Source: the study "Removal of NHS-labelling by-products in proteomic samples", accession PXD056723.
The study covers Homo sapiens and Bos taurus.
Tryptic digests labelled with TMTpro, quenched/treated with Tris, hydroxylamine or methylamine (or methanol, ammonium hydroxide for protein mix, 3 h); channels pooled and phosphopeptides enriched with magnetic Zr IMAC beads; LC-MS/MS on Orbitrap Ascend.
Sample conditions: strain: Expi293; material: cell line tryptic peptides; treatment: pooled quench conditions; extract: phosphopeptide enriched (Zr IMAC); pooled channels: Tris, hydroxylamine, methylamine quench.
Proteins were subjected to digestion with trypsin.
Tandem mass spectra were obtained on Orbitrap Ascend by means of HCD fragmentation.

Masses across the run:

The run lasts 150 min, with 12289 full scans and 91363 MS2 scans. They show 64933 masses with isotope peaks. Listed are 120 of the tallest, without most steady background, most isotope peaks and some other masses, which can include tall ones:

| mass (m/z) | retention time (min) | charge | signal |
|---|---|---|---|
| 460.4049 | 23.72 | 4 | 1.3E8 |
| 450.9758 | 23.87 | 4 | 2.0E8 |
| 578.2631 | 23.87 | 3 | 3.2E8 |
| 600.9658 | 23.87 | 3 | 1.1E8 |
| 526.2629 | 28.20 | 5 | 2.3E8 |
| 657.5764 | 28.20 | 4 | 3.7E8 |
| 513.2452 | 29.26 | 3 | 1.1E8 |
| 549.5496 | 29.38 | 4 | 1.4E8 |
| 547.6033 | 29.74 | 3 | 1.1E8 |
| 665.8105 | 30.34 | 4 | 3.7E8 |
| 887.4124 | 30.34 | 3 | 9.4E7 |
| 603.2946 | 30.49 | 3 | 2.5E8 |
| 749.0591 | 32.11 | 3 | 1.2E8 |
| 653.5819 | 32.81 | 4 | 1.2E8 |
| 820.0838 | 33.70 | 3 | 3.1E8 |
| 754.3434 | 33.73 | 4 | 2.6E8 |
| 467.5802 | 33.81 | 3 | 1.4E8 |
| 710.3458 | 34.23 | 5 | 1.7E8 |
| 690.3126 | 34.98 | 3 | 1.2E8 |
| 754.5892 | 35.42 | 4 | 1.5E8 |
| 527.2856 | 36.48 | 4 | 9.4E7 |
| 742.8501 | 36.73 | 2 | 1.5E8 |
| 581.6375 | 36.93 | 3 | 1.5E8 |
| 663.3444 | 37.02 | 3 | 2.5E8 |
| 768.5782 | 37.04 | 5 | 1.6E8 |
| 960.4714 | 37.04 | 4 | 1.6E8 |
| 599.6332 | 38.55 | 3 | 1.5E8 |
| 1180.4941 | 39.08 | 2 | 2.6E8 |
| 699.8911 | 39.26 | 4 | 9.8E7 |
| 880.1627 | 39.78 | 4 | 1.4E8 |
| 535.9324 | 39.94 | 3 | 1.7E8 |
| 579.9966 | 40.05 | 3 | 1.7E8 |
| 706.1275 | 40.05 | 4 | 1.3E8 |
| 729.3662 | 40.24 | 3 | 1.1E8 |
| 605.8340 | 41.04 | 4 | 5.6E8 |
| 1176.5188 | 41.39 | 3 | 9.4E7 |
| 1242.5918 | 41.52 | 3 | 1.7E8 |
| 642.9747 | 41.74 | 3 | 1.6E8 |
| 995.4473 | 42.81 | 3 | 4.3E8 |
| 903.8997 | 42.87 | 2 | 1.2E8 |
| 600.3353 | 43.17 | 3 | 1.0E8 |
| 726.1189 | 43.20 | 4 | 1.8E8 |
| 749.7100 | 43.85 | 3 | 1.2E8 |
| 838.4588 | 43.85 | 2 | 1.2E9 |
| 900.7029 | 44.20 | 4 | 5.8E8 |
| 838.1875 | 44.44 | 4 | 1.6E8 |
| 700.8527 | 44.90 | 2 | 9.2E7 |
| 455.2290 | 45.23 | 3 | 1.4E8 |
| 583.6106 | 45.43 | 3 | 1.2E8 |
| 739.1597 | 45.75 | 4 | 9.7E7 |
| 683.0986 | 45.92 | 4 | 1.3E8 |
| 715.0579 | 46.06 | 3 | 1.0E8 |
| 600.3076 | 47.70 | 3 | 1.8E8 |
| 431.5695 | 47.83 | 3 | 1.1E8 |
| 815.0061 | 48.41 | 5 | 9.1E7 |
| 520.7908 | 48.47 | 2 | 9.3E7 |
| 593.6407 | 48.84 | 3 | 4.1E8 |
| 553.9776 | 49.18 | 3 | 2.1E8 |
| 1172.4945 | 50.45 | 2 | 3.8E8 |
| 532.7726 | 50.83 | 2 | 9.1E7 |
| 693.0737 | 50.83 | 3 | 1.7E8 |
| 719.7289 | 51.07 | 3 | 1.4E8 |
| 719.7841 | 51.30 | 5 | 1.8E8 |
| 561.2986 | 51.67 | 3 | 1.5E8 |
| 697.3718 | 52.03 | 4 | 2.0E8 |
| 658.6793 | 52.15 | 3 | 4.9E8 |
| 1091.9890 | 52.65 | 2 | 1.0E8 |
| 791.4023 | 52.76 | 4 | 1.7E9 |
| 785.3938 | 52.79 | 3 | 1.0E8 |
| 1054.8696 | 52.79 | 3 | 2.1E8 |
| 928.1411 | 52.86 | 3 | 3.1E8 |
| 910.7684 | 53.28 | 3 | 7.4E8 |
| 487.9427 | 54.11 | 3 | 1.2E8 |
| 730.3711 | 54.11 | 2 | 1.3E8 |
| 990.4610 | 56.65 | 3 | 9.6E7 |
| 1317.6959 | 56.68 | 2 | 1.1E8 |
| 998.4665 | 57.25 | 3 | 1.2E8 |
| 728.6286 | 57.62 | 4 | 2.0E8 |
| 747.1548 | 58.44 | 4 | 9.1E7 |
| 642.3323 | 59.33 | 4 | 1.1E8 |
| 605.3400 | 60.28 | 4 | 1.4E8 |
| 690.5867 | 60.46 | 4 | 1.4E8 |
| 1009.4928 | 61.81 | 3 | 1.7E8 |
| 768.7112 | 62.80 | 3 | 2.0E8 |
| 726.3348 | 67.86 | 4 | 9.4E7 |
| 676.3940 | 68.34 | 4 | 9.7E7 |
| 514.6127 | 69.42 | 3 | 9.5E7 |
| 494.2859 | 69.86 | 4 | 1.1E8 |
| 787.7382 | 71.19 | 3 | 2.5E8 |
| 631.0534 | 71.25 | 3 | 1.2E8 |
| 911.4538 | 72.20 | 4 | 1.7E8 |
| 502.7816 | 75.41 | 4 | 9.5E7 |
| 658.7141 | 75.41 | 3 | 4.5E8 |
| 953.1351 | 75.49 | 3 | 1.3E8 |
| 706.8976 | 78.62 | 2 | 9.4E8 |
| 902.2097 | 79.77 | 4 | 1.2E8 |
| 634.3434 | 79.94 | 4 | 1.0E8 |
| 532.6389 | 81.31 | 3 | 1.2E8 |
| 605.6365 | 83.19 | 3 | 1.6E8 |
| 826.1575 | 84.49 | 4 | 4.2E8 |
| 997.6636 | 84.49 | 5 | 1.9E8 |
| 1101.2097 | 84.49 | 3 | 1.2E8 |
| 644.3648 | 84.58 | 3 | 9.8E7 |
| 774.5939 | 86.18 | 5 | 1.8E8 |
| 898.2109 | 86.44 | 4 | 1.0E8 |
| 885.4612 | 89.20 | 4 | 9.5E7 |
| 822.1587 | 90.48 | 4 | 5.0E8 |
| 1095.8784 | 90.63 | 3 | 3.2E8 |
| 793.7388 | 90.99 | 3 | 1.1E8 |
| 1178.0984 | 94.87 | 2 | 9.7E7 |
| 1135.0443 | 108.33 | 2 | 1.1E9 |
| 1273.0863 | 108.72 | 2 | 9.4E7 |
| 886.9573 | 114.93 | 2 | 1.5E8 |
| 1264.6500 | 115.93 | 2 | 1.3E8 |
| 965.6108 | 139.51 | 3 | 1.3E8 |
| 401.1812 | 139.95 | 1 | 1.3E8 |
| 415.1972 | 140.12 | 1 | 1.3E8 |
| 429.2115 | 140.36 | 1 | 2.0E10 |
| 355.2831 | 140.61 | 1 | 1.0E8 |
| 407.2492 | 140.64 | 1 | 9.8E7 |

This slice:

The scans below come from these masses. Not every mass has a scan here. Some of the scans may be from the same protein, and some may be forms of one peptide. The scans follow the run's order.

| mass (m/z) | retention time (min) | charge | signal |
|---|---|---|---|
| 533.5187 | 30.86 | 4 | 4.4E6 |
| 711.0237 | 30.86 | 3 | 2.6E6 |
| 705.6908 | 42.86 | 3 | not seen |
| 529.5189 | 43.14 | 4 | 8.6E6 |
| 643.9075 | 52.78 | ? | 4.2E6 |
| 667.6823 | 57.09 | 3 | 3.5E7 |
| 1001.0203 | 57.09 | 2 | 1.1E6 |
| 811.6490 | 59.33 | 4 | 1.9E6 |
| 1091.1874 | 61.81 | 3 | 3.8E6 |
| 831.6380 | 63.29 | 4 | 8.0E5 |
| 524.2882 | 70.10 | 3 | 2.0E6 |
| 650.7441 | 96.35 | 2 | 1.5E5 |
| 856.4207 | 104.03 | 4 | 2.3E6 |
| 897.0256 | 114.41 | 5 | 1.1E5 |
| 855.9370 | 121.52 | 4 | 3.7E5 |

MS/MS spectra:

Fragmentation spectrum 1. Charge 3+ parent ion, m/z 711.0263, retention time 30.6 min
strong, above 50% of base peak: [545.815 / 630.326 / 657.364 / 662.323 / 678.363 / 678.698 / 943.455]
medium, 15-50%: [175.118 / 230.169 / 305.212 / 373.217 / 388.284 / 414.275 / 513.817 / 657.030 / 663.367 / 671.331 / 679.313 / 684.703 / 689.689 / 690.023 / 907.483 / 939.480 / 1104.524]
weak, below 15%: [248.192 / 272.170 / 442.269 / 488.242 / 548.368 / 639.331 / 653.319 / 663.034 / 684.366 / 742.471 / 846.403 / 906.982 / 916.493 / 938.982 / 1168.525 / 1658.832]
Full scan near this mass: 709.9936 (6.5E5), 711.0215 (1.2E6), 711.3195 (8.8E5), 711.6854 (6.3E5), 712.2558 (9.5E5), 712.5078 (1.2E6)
Leading candidate: (tmtpro)-HK(tmtpro)M(ox)S(ph)PPPSGFGER 90%
Protein: Isoform 2 of Ribonucleoprotein PTB-binding 1 (RAVER1, Q8IY67-2)
What each peak is:
y1 175.118
y8 846.403
y9 943.455
b1 442.269
b4-H3PO4++ 545.815
a1 414.275
precursor-H3PO4+++ 678.363
whole tag 305.212
precursor-H3PO4+++ M+1 678.698

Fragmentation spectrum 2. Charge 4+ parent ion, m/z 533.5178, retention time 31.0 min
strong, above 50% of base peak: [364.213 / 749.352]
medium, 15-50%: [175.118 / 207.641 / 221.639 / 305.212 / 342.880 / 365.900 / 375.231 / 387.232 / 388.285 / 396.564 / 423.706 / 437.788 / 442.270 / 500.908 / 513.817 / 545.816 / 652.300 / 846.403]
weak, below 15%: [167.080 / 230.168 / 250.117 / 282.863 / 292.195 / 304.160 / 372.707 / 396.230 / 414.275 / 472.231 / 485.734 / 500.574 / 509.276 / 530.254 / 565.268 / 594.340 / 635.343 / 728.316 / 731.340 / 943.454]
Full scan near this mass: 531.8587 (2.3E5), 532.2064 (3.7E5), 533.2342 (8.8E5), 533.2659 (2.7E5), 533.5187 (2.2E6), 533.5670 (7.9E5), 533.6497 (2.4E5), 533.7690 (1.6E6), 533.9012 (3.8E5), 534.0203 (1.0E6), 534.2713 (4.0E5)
Same neutral mass as scan 1, at another charge and at about the same time. The peaks in common include that scan's b1, y1, y8 and y9.
Leading candidate: (tmtpro)-HK(tmtpro)M(ox)S(ph)PPPSGFGER 99%
Protein: Isoform 2 of Ribonucleoprotein PTB-binding 1 (RAVER1, Q8IY67-2)
What each peak is:
y1 175.118
y2 304.160
y5 565.268
y6 652.300
y7 749.352
y8 846.403
y8++ 423.706
y9 943.454
y9++ 472.231
b1 442.270
b1++ 221.639
b2++ 437.788
b2+++ 292.195
y7-H2O 731.340
b4-H3PO4++ 545.816
b5-H3PO4++ 594.340
a1 414.275
whole tag 305.212

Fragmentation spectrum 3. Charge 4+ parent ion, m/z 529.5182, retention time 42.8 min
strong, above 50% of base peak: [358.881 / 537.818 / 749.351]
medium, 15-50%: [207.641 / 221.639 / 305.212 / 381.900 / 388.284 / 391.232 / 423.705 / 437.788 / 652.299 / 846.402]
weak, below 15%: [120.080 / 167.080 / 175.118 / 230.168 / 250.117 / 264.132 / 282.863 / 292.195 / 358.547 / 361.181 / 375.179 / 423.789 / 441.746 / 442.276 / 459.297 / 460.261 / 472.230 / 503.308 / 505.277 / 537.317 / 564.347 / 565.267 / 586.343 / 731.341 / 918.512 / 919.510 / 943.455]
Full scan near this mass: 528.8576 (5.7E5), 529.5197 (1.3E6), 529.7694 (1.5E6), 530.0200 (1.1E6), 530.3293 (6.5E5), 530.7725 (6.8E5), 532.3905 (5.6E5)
Against scan 2, the neutral mass is about 16.00 Da lighter. Recurring here: that scan's y1, y5, y6, y7, y8, y8++, y9 and y9++.
Leading candidate: (tmtpro)-HK(tmtpro)MS(ph)PPPSGFGER 99%
Protein: Isoform 2 of Ribonucleoprotein PTB-binding 1 (RAVER1, Q8IY67-2)
What each peak is:
y1 175.118
y3 361.181
y5 565.267
y6 652.299
y7 749.351
y7++ 375.179
y8 846.402
y8++ 423.705
y9 943.455
y9++ 472.230
b1++ 221.639
b2++ 437.788
b2+++ 292.195
b3++ 503.308
y7-H2O 731.341
b4-H3PO4++ 537.818
b5-H3PO4++ 586.343
int(K(tmtpro)M) 564.347
immonium F 120.080
whole tag 305.212

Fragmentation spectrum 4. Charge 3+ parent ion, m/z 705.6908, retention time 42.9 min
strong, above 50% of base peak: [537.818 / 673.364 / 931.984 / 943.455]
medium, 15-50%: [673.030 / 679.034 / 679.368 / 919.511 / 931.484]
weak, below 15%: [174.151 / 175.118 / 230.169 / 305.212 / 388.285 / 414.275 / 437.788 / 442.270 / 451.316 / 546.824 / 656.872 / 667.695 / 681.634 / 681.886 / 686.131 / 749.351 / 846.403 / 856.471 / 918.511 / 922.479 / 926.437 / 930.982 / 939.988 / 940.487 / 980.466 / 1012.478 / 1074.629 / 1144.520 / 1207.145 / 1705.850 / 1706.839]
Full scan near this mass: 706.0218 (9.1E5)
Same neutral mass as scan 3, at another charge and at about the same time. Recurring here: scan 3's b2++, y1, y7, y8 and y9.
Leading candidate: (tmtpro)-HK(tmtpro)MS(ph)PPPSGFGER 99%
Protein: Isoform 2 of Ribonucleoprotein PTB-binding 1 (RAVER1, Q8IY67-2)
What each peak is:
y1 175.118
y7 749.351
y8 846.403
y9 943.455
b1 442.270
b2++ 437.788
y9-NH3 926.437
y10-H3PO4 1012.478
b4-H3PO4 1074.629
b4-H3PO4++ 537.818
a1 414.275
precursor-H3PO4+++ 673.030
whole tag 305.212
precursor-H3PO4+++ M+1 673.364

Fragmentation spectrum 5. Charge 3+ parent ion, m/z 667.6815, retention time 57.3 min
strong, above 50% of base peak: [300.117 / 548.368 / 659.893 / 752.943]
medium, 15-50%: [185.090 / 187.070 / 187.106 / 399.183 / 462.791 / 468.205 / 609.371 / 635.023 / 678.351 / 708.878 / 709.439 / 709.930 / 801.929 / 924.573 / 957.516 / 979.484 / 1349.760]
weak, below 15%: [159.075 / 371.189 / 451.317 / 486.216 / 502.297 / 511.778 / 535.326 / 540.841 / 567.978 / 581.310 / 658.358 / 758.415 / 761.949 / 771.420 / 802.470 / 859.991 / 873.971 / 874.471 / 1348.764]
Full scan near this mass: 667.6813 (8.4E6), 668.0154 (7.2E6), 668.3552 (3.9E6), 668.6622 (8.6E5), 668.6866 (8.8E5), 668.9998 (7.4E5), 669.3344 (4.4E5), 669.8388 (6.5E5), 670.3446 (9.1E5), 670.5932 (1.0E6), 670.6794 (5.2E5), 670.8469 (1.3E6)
Leading candidate: (ac)-AADVSVTHRPPLS(ph)PK(tmtpro) 99%
Protein: Isoform 2 of Ribonucleoprotein PTB-binding 1 (RAVER1, Q8IY67-2) (or a close relative)
What each peak is:
y1 451.317
y2 548.368
y6++ 511.778
y8++ 658.358
y9++ 708.878
y10++ 758.415
y11++ 801.929
y12+++ 567.978
b2 185.090
b3 300.117
b4 399.183
b5 486.216
b9 979.484
y6-H3PO4 924.573
y6-H3PO4++ 462.791
y7-H3PO4++ 540.841
y7-NH3++ 581.310
y8-H3PO4++ 609.371
y9-H3PO4++ 659.893
y11-H3PO4++ 752.943
y12-H3PO4++ 802.470
y13-H3PO4++ 859.991
b5-H2O 468.205
b13-H3PO4++ 678.351
a4 371.189
precursor-H3PO4+++ 635.023
int(AD-CO) 159.075
int(AD) 187.070
int(VS) 187.106

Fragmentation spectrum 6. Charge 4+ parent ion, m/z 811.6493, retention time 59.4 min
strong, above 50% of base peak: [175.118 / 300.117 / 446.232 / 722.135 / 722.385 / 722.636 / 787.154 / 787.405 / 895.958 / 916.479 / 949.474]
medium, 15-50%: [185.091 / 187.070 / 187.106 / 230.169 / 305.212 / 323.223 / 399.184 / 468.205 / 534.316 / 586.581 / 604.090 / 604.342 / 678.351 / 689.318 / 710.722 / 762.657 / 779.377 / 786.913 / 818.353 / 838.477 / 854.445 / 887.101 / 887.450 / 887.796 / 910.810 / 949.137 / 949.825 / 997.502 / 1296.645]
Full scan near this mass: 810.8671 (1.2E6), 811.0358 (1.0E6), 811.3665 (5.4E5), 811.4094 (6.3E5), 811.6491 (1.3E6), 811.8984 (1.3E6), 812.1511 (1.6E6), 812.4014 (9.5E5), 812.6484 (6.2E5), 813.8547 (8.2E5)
Leading candidate: (ac)-AADVS(ph)VTHRPPLSPK(tmtpro)SGAEVEAGDAAER 40% / (ac)-AADVSVTHRPPLS(ph)PK(tmtpro)SGAEVEAGDAAER 40% / (ac)-AADVSVT(ph)HRPPLSPK(tmtpro)SGAEVEAGDAAER 5%
The fragments leave the site open.
Protein: Isoform 2 of Ribonucleoprotein PTB-binding 1 (RAVER1, Q8IY67-2) (or a close relative)
What each peak is (best match):
y1 175.118
y4 446.232
y7 689.318
y8 818.353
y15++ 895.958
y24+++ 949.137
b2 185.091
b3 300.117
b4 399.184
y15-NH3++ 887.450
b5-H3PO4 468.205
b13-H3PO4++ 678.351
precursor-H3PO4++++ 787.154
whole tag 305.212
precursor-H3PO4++++ M+1 787.405
y24+++ M+1 949.474

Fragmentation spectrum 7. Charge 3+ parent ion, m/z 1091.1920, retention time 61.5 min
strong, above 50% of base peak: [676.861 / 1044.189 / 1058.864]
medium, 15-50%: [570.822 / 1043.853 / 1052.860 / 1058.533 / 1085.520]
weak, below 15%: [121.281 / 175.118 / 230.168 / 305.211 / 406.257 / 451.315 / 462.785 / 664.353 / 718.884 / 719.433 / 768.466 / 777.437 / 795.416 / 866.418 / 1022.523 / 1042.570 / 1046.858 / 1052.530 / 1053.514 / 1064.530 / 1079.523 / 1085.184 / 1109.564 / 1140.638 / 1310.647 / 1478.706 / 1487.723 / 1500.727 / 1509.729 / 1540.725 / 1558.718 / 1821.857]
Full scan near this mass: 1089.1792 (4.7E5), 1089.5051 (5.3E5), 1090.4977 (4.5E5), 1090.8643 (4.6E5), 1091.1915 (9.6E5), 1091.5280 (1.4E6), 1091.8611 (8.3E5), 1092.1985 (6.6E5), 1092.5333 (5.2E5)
Leading candidate: (tmtpro)-TNSGISSASGGSTEPTT(ph)PDSERPAQALLR 80% / (tmtpro)-TNSGISSASGGSTEPT(ph)TPDSERPAQALLR 5%
The fragments leave the site open.
Protein: Ral GTPase-activating protein subunit beta (RALGAPB, Q86X10)
What each peak is (best match):
y1 175.118
y7 768.466
y8++ 462.785
y10 1140.638
y10++ 570.822
y12++ 676.861
y15++ 866.418
b1 406.257
b4 664.353
b5 777.437
b9 1109.564
b12 1310.647
b14 1540.725
b17-H3PO4 1821.857
precursor-H3PO4+++ 1058.533
precursor-H2O+++ 1085.184
precursor-NH3+++ 1085.520
whole tag 305.211
precursor-H3PO4+++ M+1 1058.864

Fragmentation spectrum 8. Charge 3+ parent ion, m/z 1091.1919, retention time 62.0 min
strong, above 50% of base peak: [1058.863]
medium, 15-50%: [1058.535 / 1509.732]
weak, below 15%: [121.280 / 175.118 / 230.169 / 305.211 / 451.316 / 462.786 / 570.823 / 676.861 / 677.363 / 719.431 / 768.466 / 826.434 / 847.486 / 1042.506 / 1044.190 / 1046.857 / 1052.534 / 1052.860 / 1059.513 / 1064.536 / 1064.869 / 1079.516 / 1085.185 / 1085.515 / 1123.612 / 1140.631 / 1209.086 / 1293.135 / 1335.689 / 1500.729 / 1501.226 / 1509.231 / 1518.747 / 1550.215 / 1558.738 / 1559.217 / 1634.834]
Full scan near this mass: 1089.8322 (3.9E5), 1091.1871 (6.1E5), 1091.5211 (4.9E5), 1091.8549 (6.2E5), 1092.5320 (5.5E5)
Leading candidate: (tmtpro)-TNS(ph)GISSASGGSTEPTTPDSERPAQALLR 40% / (tmtpro)-TNSGIS(ph)SASGGSTEPTTPDSERPAQALLR 20% / (tmtpro)-TNSGISS(ph)ASGGSTEPTTPDSERPAQALLR 10% / (tmtpro)-T(ph)NSGISSASGGSTEPTTPDSERPAQALLR 10%
The fragments leave the site open.
Protein: Ral GTPase-activating protein subunit beta (RALGAPB, Q86X10)
What each peak is (best match):
y1 175.118
y7 768.466
y8++ 462.786
y10 1140.631
y10++ 570.823
y12++ 676.861
y15++ 826.434
y26++ 1293.135
y10-NH3 1123.612
y12-NH3 1335.689
y15-NH3 1634.834
precursor-H3PO4+++ 1058.535
precursor-H2O+++ 1085.185
precursor-NH3+++ 1085.515
whole tag 305.211
y12++ M+1 677.363

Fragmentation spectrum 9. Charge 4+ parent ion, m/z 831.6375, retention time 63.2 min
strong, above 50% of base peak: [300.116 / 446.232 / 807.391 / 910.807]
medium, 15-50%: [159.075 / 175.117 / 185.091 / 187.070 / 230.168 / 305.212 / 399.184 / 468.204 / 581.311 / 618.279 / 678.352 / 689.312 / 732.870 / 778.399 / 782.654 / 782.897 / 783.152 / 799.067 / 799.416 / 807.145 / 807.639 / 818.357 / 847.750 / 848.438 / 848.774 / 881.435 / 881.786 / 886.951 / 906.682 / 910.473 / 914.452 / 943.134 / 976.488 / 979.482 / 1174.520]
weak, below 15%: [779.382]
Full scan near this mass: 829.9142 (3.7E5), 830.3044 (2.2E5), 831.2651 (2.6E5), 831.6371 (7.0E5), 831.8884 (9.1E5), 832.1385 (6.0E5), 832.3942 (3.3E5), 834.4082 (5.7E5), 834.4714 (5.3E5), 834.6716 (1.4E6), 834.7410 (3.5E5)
Relative to scan 5, the neutral mass is about 1322.50 Da heavier. Shared peaks include that scan's b2, b3, b4 and b9.
Leading candidate: (ac)-AADVSVTHRPPLS(ph)PK(tmtpro)S(ph)GAEVEAGDAAER 75% / (ac)-AADVS(ph)VTHRPPLSPK(tmtpro)S(ph)GAEVEAGDAAER 10%
The fragments leave the site open.
Protein: Isoform 2 of Ribonucleoprotein PTB-binding 1 (RAVER1, Q8IY67-2) (or a close relative)
What each peak is (best match):
y1 175.117
y4 446.232
y6 618.279
y7 689.312
y8 818.357
y12 1174.520
b2 185.091
b3 300.116
b4 399.184
b9 979.482
y15-H3PO4++ 886.951
b5-H2O 468.204
b13-H3PO4++ 678.352
precursor-H3PO4++++ 807.145
whole tag 305.212
precursor-H3PO4++++ M+1 807.391
precursor-H3PO4++++ M+2 807.639

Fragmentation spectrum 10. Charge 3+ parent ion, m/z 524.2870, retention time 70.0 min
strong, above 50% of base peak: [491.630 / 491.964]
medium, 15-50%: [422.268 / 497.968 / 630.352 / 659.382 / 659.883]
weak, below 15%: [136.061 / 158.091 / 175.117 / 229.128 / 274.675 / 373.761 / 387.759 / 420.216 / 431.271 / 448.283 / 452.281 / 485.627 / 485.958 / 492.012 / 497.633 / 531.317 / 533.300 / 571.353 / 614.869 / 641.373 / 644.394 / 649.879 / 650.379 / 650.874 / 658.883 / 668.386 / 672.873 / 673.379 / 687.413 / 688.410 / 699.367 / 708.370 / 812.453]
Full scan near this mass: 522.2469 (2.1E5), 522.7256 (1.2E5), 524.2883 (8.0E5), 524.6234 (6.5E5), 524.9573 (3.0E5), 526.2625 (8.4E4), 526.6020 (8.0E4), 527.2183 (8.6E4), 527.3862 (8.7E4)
Leading candidate: (tmtpro)-SRLLS(ph)PLSSAR 99%
Protein: Isoform 2 of Ribonucleoprotein PTB-binding 1 (RAVER1, Q8IY67-2) (or a close relative)
What each peak is:
y1 175.117
y4 420.216
y5 533.300
y6 630.352
b2++ 274.675
b4++ 387.759
y1-NH3 158.091
y2-NH3 229.128
y7-H3PO4 699.367
y8-H3PO4 812.453
b2-NH3 531.317
b3-NH3 644.394
b5-H3PO4++ 422.268
b10-H3PO4++ 649.879
precursor-H3PO4+++ 491.630

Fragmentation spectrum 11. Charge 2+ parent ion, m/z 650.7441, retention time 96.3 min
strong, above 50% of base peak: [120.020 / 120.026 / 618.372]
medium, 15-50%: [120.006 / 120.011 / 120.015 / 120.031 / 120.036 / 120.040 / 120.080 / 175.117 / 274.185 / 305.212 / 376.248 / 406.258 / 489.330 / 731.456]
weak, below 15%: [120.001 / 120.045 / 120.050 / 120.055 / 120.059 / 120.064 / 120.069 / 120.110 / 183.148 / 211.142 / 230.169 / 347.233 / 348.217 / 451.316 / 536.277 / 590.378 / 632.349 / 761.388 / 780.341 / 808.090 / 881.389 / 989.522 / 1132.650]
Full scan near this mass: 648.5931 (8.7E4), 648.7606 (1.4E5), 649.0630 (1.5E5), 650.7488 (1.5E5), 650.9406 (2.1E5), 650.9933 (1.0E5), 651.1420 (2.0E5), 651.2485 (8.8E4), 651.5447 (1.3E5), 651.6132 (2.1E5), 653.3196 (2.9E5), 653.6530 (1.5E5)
Leading candidate: no reliable match

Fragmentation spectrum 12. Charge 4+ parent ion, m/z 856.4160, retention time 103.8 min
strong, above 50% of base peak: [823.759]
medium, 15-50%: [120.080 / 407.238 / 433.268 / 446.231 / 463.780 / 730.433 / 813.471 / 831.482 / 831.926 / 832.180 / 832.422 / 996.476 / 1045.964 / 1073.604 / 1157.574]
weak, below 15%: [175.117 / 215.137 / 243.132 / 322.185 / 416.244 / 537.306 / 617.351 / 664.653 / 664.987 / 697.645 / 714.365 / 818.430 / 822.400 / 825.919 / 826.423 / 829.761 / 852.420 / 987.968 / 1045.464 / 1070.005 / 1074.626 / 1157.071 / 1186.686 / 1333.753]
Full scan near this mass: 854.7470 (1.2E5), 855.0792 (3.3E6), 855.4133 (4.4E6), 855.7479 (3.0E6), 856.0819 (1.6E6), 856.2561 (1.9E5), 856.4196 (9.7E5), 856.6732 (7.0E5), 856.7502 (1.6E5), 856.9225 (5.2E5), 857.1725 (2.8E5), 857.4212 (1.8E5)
Leading candidate: (tmtpro)-QPSLTLELFPNHTDNLNSSQRLS(ph)PSSR 60% / (tmtpro)-QPSLTLELFPNHTDNLNSS(ph)QRLSPSSR 15% / (tmtpro)-QPSLTLELFPNHTDNLNS(ph)SQRLSPSSR 15%
The fragments leave the site open.
Protein: Ral GTPase-activating protein subunit beta (RALGAPB, Q86X10)
What each peak is (best match):
y1 175.117
y4 446.231
y18++ 1045.464
b1 433.268
b3 617.351
b4 730.433
b5 831.482
b7 1073.604
b8 1186.686
b9 1333.753
y13-H3PO4++ 714.365
y15-H3PO4++ 822.400
y18-H3PO4++ 996.476
y19-H3PO4++ 1070.005
b5-H2O 813.471
precursor-H3PO4++++ 831.926
int(LT) 215.137
int(LE) 243.132
immonium F 120.080
precursor-H3PO4++++ M+1 832.180
y18++ M+1 1045.964

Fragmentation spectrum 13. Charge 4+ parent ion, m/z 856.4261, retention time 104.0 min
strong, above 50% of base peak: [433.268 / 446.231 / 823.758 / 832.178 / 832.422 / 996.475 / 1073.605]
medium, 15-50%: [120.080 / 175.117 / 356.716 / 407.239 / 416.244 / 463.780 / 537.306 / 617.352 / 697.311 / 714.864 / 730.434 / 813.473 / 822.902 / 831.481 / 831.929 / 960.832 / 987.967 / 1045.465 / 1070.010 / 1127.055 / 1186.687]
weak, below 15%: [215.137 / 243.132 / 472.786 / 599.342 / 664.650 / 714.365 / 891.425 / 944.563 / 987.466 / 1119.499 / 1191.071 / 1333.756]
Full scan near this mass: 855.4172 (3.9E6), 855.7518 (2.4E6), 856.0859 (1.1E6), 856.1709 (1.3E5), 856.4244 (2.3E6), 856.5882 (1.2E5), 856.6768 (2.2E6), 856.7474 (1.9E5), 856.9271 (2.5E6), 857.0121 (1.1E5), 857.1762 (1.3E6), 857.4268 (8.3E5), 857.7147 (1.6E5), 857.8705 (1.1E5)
Leading candidate: (tmtpro)-QPSLTLELFPNHTDNLNSSQRLS(ph)PSSR 70% / (tmtpro)-QPSLTLELFPNHTDNLNSS(ph)QRLSPSSR 10% / (tmtpro)-QPSLTLELFPNHTDNLNS(ph)SQRLSPSSR 10%
The fragments leave the site open.
Protein: Ral GTPase-activating protein subunit beta (RALGAPB, Q86X10)
What each peak is (best match):
y1 175.117
y4 446.231
y18++ 1045.465
y18+++ 697.311
b1 433.268
b3 617.352
b4 730.434
b5 831.481
b6 944.563
b7 1073.605
b8 1186.687
b9 1333.756
y13-H3PO4++ 714.365
y18-H3PO4++ 996.475
y19-H3PO4++ 1070.010
y21-H3PO4++ 1191.071
b3-H2O 599.342
b5-H2O 813.473
precursor-H3PO4++++ 831.929
int(LT) 215.137
int(LE) 243.132
immonium F 120.080
y13-H3PO4++ M+1 714.864
precursor-H3PO4++++ M+1 832.178
precursor-H3PO4++++ M+2 832.422

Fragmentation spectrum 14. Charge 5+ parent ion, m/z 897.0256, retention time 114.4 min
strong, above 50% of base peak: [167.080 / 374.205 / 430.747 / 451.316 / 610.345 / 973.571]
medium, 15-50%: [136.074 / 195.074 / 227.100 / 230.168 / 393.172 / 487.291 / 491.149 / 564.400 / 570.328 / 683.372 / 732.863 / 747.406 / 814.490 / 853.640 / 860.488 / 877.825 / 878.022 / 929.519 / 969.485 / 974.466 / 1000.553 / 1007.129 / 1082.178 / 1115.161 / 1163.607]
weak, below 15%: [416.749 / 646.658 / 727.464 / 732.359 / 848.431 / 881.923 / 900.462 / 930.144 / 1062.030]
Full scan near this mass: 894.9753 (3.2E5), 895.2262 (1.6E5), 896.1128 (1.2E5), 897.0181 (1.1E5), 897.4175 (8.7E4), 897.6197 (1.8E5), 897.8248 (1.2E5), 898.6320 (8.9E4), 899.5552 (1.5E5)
Leading candidate: (tmtpro)-SFAHLLPS(ph)PEPS(ph)PEGSYVGQHSQGLGGHYADSYLK(tmtpro) 55% / (tmtpro)-SFAHLLPS(ph)PEPSPEGS(ph)YVGQHSQGLGGHYADSYLK(tmtpro) 15% / (tmtpro)-SFAHLLPS(ph)PEPSPEGSY(ph)VGQHSQGLGGHYADSYLK(tmtpro) 5% / (tmtpro)-SFAHLLPS(ph)PEPSPEGSYVGQHS(ph)QGLGGHYADSYLK(tmtpro) 5%
The fragments leave the site open.
Protein: Isoform 2 of Ribonucleoprotein PTB-binding 1 (RAVER1, Q8IY67-2) (or a close relative)
What each peak is (best match):
y1 451.316
y2 564.400
y3 727.464
y4 814.490
y5 929.519
y6 1000.553
y7 1163.607
y14++ 900.462
b3 610.345
b4 747.406
b4++ 374.205
b5 860.488
b5++ 430.747
b6 973.571
b6++ 487.291
b10++ 732.359
y13-NH3++ 848.431
b8-H3PO4++ 570.328
b10-H3PO4++ 683.372
int(PE) 227.100
int(PS(ph)PE) 491.149
immonium Y 136.074
b10++ M+1 732.863

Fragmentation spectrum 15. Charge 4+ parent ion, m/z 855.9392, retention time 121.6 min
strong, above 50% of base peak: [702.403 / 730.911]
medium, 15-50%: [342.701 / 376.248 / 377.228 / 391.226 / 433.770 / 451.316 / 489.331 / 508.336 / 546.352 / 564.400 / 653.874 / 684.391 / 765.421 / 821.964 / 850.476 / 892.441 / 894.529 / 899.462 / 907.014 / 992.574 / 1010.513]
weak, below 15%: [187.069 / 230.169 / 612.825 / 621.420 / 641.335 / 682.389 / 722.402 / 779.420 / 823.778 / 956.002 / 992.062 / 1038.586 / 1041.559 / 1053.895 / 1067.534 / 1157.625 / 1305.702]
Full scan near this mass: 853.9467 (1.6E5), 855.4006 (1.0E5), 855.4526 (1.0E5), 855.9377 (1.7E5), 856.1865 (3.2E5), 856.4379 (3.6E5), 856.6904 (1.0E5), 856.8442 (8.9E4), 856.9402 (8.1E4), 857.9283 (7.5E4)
Leading candidate: (tmtpro)-AIGSS(ph)PLGSGEGLLGLS(ph)PGPNGHSHLLK(tmtpro) 85% / (tmtpro)-AIGS(ph)SPLGSGEGLLGLS(ph)PGPNGHSHLLK(tmtpro) 15%
The fragments leave the site open.
Protein: Isoform 2 of Ribonucleoprotein PTB-binding 1 (RAVER1, Q8IY67-2) (or a close relative)
What each peak is (best match):
y1 451.316
y2 564.400
y9++ 653.874
y10++ 682.389
y11++ 730.911
y14++ 899.462
y15++ 956.002
b1 376.248
b2 489.331
b3 546.352
b7 1010.513
b8 1067.534
y11-NH3++ 722.402
y12-H3PO4++ 765.421
y13-H3PO4++ 821.964
y14-H3PO4++ 850.476
y15-H3PO4++ 907.014
y17-H3PO4++ 992.062
b5-H3PO4 702.403
int(GE) 187.069

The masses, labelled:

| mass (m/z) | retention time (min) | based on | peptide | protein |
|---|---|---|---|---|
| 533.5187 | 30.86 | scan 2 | (tmtpro)-HK(tmtpro)M(ox)S(ph)PPPSGFGER | RAVER1 |
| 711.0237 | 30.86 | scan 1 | (tmtpro)-HK(tmtpro)M(ox)S(ph)PPPSGFGER | RAVER1 |
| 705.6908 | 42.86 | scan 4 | (tmtpro)-HK(tmtpro)MS(ph)PPPSGFGER | RAVER1 |
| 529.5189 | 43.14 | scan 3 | (tmtpro)-HK(tmtpro)MS(ph)PPPSGFGER | RAVER1 |
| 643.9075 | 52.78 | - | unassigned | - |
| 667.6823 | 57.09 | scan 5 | (ac)-AADVSVTHRPPLS(ph)PK(tmtpro) | RAVER1 (or a close relative) |
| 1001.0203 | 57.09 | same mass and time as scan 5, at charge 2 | (ac)-AADVSVTHRPPLS(ph)PK(tmtpro) | RAVER1 (or a close relative) |
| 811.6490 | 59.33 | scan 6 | (ac)-AADVS(ph)VTHRPPLSPK(tmtpro)SGAEVEAGDAAER (site uncertain) | RAVER1 (or a close relative) |
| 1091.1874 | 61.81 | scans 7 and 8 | (tmtpro)-TNSGISSASGGSTEPTT(ph)PDSERPAQALLR (site uncertain) | RALGAPB |
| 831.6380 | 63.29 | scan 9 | (ac)-AADVSVTHRPPLS(ph)PK(tmtpro)S(ph)GAEVEAGDAAER (site uncertain) | RAVER1 (or a close relative) |
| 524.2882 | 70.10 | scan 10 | (tmtpro)-SRLLS(ph)PLSSAR | RAVER1 (or a close relative) |
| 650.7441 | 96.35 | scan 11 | unassigned | - |
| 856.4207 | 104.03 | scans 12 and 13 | (tmtpro)-QPSLTLELFPNHTDNLNSSQRLS(ph)PSSR (site uncertain) | RALGAPB |
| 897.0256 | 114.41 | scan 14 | (tmtpro)-SFAHLLPS(ph)PEPS(ph)PEGSYVGQHSQGLGGHYADSYLK(tmtpro) (site uncertain) | RAVER1 (or a close relative) |
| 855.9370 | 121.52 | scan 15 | (tmtpro)-AIGSS(ph)PLGSGEGLLGLS(ph)PGPNGHSHLLK(tmtpro) (site uncertain) | RAVER1 (or a close relative) |

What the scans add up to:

- Scans 1, 2, 3, 4, 5, 6, 9, 10, 14 and 15: 6 peptides of Isoform 2 of Ribonucleoprotein PTB-binding 1 (RAVER1, Q8IY67-2). These scans cover residues 2-29, 563-573, 614-626, 664-691 and 700-734 of its 739 residues. 5 of the peptides could also come from a close relative.
- Scans 7, 8, 12 and 13: 2 peptides of Ral GTPase-activating protein subunit beta (RALGAPB, Q86X10). These scans cover residues 718-746 and 1298-1324 of its 1494 residues.